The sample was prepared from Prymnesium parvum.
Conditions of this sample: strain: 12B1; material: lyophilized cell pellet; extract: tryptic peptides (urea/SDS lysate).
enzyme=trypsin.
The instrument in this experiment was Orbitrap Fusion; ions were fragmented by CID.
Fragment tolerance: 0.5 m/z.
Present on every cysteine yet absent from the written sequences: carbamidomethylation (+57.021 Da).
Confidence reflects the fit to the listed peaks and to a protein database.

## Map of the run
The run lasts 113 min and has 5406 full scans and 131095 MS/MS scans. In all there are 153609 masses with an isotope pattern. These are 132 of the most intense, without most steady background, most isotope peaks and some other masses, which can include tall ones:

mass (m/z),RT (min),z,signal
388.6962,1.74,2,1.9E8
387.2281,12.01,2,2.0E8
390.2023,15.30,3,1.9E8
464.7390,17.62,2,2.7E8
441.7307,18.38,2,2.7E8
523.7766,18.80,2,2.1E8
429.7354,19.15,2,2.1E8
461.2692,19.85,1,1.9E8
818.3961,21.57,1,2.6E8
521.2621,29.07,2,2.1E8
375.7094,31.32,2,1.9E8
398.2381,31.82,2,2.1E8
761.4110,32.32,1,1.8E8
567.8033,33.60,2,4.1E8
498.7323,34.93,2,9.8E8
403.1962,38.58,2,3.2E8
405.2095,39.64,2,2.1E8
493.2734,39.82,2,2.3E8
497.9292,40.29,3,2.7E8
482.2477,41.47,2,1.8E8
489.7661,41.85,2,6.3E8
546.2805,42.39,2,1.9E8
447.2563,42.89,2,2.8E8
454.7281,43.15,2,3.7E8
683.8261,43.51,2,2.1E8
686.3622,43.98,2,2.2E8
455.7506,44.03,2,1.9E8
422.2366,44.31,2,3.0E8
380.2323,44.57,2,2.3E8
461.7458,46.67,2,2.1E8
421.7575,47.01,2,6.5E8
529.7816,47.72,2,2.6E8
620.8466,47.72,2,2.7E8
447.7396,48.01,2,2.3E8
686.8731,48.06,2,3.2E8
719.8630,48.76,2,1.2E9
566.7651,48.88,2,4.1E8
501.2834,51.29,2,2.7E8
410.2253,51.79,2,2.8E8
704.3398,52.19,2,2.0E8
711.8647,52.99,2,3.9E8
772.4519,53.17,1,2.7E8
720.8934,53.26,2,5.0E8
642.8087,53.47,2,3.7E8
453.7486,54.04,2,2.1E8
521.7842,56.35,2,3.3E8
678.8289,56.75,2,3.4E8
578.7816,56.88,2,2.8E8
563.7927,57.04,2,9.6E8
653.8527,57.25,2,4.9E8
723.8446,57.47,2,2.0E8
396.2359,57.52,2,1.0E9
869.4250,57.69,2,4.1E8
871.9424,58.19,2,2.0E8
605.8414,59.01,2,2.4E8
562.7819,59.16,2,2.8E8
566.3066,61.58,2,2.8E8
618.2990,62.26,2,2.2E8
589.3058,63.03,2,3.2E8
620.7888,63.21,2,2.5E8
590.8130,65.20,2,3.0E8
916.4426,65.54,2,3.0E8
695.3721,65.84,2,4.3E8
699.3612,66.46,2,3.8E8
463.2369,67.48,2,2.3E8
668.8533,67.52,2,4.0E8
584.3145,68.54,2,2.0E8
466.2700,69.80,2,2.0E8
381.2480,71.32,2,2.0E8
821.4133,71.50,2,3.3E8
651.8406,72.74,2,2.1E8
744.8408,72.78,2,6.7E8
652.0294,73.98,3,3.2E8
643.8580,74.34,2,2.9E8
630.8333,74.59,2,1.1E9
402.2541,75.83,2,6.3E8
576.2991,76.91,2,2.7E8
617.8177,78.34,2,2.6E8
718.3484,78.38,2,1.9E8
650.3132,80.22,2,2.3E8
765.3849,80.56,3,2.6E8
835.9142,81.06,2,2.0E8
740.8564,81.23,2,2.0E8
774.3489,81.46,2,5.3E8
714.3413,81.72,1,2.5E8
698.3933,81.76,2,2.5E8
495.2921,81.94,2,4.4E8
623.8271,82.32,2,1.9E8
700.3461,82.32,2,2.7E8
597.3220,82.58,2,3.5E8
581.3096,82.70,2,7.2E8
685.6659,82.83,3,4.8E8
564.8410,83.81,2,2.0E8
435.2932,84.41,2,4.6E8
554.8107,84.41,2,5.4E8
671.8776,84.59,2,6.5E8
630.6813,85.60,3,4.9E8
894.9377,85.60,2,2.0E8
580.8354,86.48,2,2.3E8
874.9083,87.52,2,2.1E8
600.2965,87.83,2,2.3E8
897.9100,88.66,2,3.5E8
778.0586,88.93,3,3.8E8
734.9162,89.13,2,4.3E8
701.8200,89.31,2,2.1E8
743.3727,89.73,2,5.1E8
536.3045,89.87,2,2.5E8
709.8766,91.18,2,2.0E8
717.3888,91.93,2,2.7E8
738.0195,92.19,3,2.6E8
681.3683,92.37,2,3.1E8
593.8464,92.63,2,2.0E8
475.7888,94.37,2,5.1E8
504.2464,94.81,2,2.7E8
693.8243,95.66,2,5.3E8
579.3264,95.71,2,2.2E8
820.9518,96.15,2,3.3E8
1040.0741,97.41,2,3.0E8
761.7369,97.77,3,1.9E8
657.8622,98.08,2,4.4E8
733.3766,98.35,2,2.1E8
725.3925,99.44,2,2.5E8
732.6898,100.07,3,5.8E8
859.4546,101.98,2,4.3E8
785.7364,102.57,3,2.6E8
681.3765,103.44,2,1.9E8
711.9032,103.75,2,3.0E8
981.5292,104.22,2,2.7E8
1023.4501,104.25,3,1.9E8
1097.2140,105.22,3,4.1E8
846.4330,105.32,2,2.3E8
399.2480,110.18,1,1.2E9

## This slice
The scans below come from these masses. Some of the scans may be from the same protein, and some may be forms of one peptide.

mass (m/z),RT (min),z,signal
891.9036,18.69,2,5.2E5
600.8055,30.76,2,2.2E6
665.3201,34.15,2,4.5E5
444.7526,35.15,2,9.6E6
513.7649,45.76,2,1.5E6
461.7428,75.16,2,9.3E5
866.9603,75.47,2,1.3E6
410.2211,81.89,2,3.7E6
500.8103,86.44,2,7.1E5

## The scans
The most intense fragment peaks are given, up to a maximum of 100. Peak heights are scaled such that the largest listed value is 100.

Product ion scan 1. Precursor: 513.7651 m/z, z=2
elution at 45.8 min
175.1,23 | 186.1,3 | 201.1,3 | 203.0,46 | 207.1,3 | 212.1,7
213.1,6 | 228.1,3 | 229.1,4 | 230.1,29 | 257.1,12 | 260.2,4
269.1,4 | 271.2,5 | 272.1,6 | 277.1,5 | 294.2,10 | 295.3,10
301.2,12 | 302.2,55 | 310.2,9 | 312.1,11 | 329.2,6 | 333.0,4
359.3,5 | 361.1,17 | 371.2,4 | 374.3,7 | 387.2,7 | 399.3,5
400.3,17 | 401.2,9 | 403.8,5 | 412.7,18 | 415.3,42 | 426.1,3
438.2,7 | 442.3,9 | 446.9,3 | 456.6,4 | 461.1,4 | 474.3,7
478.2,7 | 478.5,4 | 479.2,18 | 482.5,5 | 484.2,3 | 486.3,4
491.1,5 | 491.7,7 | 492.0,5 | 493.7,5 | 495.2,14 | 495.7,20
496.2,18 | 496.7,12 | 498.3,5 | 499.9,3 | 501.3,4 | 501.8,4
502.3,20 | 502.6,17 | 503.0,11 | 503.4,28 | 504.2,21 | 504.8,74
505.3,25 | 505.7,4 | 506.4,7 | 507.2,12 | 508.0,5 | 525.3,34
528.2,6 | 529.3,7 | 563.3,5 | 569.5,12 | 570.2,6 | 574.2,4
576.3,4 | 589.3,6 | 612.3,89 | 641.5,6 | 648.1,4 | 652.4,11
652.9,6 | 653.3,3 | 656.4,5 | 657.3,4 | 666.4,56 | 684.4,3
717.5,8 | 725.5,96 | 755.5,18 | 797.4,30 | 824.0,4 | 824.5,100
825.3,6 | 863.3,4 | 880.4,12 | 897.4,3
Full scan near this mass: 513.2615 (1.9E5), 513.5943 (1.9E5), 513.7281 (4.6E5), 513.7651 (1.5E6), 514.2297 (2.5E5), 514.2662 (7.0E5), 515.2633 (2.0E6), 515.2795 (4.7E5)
Possible sequences:
  AMVLSSQYK (secure)
Fragment assignments: a2 (175.1), b2 (203.0), b3 (302.2), y2 (310.2), y7^2 (412.7), b4 (415.3), b5-H2O (484.2), b5 (502.3), p-H2O^2 (504.8), y4 (525.3), b6 (589.3), y5 (612.3), b7 (717.5), y6 (725.5), y7 (824.5), y7 iso1 (825.3), b8 (880.4)

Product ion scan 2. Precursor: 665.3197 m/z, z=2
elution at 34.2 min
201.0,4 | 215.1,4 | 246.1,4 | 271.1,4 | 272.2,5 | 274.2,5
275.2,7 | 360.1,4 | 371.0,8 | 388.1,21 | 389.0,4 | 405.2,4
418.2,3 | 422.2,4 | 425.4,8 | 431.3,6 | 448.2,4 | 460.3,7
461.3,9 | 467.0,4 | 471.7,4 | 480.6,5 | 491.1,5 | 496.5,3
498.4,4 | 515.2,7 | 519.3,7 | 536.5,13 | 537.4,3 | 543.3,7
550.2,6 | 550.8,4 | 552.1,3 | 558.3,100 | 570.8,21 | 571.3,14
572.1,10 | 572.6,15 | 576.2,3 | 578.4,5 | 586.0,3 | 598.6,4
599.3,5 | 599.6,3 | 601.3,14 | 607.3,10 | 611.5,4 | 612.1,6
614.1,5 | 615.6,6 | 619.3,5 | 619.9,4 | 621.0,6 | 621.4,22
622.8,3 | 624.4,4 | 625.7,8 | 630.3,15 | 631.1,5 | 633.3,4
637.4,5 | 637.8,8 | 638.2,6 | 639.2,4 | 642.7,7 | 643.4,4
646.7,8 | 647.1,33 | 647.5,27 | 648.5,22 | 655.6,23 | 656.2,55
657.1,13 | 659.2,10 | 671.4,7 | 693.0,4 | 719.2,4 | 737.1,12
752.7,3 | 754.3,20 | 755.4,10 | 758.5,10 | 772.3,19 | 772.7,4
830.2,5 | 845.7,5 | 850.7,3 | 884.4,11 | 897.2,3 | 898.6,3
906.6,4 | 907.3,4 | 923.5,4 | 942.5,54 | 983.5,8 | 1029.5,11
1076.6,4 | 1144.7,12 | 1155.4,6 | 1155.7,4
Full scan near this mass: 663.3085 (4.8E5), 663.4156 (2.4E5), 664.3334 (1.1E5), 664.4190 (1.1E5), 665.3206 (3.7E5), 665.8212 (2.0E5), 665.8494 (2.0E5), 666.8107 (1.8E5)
Possible sequences:
  NADSPSSLPTQGR (secure)
Fragment assignments: b4 (388.1), b4 iso1 (389.0), y4 (461.3), y5 (558.3), p-H2O^2 (656.2), b7 (659.2), y6 (671.4), b8-H2O (754.3), b8-H2O iso1 (755.4), y7 (758.5), b8 (772.3), y9 (942.5), y10 (1029.5), y11 (1144.7)

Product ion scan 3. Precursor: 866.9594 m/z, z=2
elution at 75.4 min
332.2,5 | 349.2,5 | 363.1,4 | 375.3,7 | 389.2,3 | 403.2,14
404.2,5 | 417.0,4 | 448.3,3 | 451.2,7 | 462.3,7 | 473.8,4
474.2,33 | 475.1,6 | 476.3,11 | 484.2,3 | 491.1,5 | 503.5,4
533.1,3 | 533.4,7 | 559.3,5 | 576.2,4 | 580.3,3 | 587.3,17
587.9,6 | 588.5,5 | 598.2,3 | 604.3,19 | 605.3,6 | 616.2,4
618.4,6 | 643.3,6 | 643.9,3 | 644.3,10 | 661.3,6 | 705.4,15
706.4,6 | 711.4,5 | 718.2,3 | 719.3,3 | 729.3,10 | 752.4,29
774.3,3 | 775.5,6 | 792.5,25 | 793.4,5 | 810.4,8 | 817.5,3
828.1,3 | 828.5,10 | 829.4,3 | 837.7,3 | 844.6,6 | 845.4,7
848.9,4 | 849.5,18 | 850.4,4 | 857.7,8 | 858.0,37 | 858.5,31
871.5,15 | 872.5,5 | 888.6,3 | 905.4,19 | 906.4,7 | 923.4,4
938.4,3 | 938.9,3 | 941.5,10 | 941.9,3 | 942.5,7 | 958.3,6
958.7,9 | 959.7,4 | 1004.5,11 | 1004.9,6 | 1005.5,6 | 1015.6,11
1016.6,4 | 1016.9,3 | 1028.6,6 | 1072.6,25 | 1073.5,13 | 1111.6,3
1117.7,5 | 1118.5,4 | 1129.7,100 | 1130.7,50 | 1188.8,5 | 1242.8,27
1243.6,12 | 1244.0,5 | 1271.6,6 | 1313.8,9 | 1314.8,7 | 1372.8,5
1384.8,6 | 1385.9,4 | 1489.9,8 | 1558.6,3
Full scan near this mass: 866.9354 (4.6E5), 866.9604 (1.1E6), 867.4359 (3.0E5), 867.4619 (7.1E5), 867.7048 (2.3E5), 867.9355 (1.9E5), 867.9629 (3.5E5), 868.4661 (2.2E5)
Possible sequences:
  QGYAAIGGGSPQLATTIK (secure)
Fragment assignments: b3-NH3 (332.2), b3 (349.2), b4-NH3 (403.2), b4-NH3 iso1 (404.2), y4 (462.3), b5-NH3 (474.2), b5-NH3 iso1 (475.1), y5 (533.4), a6 (576.2), b6-NH3 (587.3), b6 (604.3), b6 iso1 (605.3), b7-H2O (643.3), b7-NH3 (644.3), b7 (661.3), b9 (775.5), b10-NH3 (845.4), p-H2O^2 (858.0), y8 (871.5), y8 iso1 (872.5), y9-NH3 (941.5), y9 (958.7), y9 iso1 (959.7), y10 (1015.6), y10 iso1 (1016.6), y11 (1072.6), y11 iso1 (1073.5), y12-H2O (1111.6), y12 (1129.7), y12 iso1 (1130.7), y13 (1242.8), b14 (1271.6), y14 (1313.8), y14 iso1 (1314.8), b15 (1372.8), y15 (1384.8), y15 iso1 (1385.9)

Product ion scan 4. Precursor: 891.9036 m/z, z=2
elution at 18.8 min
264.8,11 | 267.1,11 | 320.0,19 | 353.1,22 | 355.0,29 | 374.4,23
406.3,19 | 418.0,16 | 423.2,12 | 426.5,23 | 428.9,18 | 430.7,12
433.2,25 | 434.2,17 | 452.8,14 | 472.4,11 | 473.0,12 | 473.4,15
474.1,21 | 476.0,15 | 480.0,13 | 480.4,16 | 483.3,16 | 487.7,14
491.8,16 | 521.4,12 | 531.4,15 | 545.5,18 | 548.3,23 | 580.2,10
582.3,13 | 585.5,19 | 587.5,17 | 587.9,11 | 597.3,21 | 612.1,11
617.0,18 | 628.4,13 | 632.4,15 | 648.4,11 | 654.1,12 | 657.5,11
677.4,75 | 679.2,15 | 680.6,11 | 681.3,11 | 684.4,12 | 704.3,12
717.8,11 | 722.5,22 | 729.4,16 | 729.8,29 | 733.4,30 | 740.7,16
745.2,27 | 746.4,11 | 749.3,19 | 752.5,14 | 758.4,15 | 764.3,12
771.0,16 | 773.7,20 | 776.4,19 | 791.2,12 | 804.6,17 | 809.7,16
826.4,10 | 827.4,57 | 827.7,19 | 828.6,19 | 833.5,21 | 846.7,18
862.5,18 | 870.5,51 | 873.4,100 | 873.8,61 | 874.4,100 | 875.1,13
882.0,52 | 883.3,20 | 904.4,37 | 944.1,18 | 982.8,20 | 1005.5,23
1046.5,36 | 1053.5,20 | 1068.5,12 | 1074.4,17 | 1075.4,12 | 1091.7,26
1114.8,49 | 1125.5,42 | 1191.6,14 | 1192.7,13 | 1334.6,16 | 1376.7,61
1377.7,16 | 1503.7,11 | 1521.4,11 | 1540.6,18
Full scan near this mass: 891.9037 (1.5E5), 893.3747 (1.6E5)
Possible sequences: unassigned

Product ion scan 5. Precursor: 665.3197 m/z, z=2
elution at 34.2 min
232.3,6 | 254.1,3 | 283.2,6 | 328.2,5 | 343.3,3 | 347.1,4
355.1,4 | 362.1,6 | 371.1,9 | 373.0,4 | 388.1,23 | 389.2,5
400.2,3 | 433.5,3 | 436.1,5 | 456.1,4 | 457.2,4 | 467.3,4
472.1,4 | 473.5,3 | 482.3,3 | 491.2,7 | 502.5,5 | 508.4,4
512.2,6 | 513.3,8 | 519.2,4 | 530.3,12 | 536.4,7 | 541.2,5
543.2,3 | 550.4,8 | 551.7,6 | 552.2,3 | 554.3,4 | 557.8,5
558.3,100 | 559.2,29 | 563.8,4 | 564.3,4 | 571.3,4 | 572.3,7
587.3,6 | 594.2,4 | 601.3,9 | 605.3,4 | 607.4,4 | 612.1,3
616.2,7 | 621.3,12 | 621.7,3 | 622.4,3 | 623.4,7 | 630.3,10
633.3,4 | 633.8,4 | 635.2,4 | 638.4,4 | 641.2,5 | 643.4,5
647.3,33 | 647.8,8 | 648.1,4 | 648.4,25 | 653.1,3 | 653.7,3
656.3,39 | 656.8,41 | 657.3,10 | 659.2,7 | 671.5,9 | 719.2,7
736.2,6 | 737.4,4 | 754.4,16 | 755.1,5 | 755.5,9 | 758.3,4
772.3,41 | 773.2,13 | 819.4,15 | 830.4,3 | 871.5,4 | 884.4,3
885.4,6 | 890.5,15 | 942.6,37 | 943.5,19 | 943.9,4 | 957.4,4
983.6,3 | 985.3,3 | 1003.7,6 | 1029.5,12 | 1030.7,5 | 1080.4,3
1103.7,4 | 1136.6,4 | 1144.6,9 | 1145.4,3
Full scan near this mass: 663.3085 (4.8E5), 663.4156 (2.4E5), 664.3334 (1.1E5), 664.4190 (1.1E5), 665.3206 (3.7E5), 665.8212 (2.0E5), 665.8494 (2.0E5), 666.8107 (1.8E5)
The same precursor as scan 2 and at about the same time. The peaks in common include that scan's b7, b8, y5, y6, y7, y9, y10 and y11.
Possible sequences:
  NADSPSSLPTQGR (secure)
Fragment assignments: b4-NH3 (371.1), b4 (388.1), b4 iso1 (389.2), b5-H2O (467.3), y5-NH3 (541.2), b6-H2O (554.3), y5 (558.3), y5 iso1 (559.2), b6 (572.3), b7-H2O (641.2), p-H2O^2 (656.8), b7 (659.2), y6 (671.5), b8-H2O (754.4), y7 (758.3), b8 (772.3), b8 iso1 (773.2), y9 (942.6), y9 iso1 (943.5), y10 (1029.5), y10 iso1 (1030.7), b11-H2O (1080.4), y11 (1144.6), y11 iso1 (1145.4)

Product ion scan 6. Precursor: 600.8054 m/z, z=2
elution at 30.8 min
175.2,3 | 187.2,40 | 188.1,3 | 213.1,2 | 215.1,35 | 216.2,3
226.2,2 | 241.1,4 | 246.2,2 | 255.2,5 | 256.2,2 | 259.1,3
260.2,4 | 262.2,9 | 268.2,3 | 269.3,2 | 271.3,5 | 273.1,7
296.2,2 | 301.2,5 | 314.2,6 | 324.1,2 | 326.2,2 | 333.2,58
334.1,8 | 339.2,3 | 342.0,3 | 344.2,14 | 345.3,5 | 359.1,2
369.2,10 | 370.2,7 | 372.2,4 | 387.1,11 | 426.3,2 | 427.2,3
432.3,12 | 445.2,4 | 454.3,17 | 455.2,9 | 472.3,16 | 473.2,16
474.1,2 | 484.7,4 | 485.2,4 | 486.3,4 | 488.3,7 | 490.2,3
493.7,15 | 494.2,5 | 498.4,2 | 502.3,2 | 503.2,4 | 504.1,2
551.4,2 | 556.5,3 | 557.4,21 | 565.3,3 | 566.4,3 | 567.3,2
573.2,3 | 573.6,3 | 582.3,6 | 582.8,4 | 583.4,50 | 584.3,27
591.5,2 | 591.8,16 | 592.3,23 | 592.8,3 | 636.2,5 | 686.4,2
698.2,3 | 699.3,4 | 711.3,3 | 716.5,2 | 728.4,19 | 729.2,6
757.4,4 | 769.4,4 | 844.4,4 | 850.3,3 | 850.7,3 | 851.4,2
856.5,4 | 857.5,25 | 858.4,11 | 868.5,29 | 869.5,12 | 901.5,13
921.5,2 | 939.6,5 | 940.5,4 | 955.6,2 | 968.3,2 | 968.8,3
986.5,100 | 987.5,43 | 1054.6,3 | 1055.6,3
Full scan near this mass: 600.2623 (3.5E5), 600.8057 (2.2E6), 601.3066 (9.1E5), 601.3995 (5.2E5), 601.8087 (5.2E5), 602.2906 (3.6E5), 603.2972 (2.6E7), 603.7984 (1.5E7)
Possible sequences:
  TIEEQPAVADK (secure)
Fragment assignments: a2 (187.2), b2 (215.1), y2 (262.2), b3-H2O (326.2), y3 (333.2), b3 (344.2), y4 (432.3), a4 (445.2), b4 (473.2), b4 iso1 (474.1), y5-NH3 (486.3), y9^2 (493.7), y5 (503.2), y6-H2O (582.3), y6-NH3 or b5-H2O (583.4), p-H2O^2 (591.8), y7 (728.4), y7 iso1 (729.2), b7 (769.4), y8 (857.5), y8 iso1 (858.4), b8 (868.5), b8 iso1 (869.5), b9-H2O (921.5), b9 (939.6), b9 iso1 (940.5), y9 (986.5), y9 iso1 (987.5), b10 (1054.6)

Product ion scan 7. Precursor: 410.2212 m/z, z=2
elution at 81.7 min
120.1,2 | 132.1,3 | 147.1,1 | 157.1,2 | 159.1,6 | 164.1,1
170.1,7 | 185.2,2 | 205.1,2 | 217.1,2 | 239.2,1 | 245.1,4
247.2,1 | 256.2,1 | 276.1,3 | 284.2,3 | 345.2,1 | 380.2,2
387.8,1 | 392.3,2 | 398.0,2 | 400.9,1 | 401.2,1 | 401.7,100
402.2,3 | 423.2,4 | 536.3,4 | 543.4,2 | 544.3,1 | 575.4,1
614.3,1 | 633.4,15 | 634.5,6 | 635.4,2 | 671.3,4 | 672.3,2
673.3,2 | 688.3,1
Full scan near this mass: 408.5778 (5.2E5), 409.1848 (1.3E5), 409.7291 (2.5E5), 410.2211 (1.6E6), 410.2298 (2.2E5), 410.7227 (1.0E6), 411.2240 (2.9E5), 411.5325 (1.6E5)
Possible sequences:
  LACAKEK (probable)
Fragment assignments: y2 (276.1), p-H2O^2 (401.7)

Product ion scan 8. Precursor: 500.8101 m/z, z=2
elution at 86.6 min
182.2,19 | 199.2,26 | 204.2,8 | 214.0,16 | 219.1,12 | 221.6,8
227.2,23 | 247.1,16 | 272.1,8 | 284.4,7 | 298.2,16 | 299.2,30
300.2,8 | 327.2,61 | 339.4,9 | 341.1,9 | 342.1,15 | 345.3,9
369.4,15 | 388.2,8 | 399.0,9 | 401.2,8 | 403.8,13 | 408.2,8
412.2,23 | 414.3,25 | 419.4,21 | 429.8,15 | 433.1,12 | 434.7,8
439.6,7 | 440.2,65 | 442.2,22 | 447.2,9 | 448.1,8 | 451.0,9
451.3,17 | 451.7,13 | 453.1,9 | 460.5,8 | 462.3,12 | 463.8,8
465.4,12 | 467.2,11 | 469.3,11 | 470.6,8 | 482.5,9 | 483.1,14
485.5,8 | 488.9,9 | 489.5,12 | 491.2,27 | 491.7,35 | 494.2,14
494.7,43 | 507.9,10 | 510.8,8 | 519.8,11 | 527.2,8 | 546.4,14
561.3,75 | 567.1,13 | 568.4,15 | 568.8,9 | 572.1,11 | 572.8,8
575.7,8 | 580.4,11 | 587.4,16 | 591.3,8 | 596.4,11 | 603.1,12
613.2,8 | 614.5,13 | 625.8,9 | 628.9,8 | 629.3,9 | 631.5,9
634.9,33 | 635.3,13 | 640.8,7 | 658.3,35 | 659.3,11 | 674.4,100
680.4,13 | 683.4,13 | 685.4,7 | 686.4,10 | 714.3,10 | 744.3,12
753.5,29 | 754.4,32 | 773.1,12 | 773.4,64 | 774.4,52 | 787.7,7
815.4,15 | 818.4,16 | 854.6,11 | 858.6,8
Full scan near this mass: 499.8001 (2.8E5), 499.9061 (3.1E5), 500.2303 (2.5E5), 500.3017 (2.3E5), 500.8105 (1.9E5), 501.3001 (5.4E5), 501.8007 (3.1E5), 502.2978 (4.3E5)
Possible sequences:
  AAAILFPGIK (probable)
Fragment assignments: b3 (214.0), a4 or y3-H2O (299.2), b4 (327.2), y4 (414.3), b5 (440.2), p-H2O^2 (491.7), y5 (561.3), b6 (587.4), y6 (674.4), y8 (858.6)

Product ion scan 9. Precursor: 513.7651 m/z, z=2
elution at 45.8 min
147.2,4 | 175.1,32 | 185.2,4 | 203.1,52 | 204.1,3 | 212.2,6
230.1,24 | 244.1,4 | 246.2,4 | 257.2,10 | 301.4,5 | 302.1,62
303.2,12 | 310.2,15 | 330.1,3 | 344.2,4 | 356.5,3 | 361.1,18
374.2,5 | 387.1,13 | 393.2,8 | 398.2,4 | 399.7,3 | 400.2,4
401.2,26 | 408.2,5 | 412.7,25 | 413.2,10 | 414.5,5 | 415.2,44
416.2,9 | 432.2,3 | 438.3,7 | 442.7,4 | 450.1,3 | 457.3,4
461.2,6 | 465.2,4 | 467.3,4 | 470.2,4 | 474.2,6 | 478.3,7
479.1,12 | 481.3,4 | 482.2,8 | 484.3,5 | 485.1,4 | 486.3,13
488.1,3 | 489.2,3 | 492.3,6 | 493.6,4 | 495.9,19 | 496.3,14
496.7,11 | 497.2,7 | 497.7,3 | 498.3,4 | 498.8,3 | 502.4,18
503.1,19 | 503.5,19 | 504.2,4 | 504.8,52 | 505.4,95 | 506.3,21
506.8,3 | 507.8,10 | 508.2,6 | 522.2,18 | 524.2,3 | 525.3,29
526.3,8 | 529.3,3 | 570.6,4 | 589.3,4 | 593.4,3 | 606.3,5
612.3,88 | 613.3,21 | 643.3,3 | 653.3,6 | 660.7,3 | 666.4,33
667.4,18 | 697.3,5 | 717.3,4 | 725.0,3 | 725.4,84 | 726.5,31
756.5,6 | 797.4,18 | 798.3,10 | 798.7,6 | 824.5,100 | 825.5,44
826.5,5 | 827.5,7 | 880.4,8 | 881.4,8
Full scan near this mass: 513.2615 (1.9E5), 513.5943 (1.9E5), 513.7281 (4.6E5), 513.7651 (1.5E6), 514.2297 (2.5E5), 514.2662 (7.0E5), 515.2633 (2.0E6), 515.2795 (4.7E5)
Same precursor as scan 1 and at about the same time. Recurring here: that scan's b7, b8, y2, y4, y5, y6, y7 and y7^2.
Possible sequences:
  AMVLSSQYK (secure)
Fragment assignments: y1 (147.2), a2 (175.1), b2 (203.1), b3 (302.1), y2 (310.2), y7^2 (412.7), b4 (415.2), b4 iso1 (416.2), y3 (438.3), b5-H2O (484.3), b5 (502.4), p-H2O^2 (504.8), y4 (525.3), y4 iso1 (526.3), b6 (589.3), y5 (612.3), y5 iso1 (613.3), b7 (717.3), y6 (725.4), y6 iso1 (726.5), y7 (824.5), y7 iso1 (825.5), b8 (880.4)

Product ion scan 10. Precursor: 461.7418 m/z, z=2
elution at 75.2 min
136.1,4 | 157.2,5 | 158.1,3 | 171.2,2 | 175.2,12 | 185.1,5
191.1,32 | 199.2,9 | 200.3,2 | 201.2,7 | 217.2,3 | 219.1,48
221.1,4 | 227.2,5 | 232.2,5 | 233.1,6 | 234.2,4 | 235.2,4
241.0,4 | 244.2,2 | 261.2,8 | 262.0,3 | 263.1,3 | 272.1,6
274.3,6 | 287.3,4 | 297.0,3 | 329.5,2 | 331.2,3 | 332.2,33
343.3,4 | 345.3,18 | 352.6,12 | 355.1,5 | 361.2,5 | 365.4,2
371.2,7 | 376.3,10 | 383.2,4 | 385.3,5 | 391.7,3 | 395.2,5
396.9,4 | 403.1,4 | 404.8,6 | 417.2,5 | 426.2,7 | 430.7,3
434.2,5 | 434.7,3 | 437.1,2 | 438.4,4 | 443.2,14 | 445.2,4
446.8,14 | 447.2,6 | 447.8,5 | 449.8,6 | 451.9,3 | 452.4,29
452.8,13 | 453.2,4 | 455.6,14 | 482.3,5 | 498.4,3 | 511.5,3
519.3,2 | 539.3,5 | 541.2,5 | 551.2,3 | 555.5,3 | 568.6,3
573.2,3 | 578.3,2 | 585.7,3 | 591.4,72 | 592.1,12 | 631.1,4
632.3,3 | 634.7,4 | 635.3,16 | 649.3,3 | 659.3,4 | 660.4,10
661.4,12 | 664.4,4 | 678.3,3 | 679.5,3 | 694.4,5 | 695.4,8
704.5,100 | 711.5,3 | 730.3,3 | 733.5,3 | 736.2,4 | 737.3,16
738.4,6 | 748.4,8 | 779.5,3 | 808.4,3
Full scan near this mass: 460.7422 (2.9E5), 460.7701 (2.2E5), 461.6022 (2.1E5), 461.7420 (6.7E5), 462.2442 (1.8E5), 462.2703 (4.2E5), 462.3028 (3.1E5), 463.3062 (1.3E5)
Possible sequences:
  AFLMDAVR (secure)
Fragment assignments: y1-H2O (157.2), y1 (175.2), a2 (191.1), b2-H2O (201.2), b2 (219.1), y2 (274.3), b3 (332.2), y3 (345.3), y6^2 (352.6), y4-NH3 (443.2), p-H2O^2 (452.8), b5 (578.3), y5 (591.4), b6 (649.3), y6 (704.5), b7 (748.4)

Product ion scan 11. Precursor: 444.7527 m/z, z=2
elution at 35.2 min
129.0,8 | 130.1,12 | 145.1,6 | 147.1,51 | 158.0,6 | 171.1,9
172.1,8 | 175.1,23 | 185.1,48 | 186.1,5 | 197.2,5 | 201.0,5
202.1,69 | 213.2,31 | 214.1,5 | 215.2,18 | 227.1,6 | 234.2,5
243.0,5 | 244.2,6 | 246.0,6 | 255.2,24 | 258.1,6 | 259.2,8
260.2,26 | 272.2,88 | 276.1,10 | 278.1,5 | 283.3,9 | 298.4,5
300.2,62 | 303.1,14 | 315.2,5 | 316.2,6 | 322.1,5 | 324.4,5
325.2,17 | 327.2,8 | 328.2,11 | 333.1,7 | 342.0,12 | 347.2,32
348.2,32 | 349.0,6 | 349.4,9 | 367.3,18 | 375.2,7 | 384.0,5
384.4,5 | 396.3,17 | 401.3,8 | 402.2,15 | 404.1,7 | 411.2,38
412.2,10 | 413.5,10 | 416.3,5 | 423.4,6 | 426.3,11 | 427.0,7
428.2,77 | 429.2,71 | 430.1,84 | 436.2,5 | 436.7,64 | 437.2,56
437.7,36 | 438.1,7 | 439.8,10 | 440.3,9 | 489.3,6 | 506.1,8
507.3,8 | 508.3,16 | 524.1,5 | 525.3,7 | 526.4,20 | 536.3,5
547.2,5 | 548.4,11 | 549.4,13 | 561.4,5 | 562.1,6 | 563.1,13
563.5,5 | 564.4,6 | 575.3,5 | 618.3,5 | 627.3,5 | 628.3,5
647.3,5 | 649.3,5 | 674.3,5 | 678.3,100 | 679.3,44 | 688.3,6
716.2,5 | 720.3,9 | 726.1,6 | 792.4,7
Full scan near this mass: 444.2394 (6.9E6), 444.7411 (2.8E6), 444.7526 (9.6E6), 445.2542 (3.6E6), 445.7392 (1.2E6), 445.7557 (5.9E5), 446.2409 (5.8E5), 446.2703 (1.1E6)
Possible sequences:
  EAVEISLK (favoured)
Fragment assignments: y1-NH3 (130.1), y1 (147.1), b2 (201.0), y2 (260.2), a3 (272.2), b3 (300.2), y3 (347.2), b4-H2O (411.2), b4-H2O iso1 (412.2)

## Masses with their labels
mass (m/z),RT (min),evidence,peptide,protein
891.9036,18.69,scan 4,unknown,-
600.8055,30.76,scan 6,TIEEQPAVADK,Kinesin motor domain-containing protein (A0AB34JB00)
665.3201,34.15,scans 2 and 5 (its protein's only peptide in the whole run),NADSPSSLPTQGR,PPIase cyclophilin-type domain-containing protein (A0AB34J4Z6) (rests on one peptide)
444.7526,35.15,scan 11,EAVEISLK (uncertain),"Kinesin motor domain-containing protein (A0AB34JB00), if the peptide is right"
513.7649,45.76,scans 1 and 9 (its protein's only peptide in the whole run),AMVLSSQYK,Cytochrome b-c1 complex subunit 7 (A0AB34JWV8) (rests on one peptide)
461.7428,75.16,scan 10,AFLMDAVR,Guanylate cyclase domain-containing protein (A0AB34J4U1)
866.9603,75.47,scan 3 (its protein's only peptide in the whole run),QGYAAIGGGSPQLATTIK,Ferrochelatase (A0AB34IDL7) (rests on one peptide)
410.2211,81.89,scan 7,LACAKEK,Kinesin motor domain-containing protein (A0AB34JB00)
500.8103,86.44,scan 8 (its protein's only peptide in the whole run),AAAILFPGIK,Phosphodiesterase (A0AB34JTK7) (rests on one peptide)

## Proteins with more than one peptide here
- Scans 6 and 7: 2 peptides of Kinesin motor domain-containing protein (AB1Y20_003131, A0AB34JB00). These scans cover residues 4471-4477 and 4847-4857 of its 4903 residues. Scan 11 may belong here too.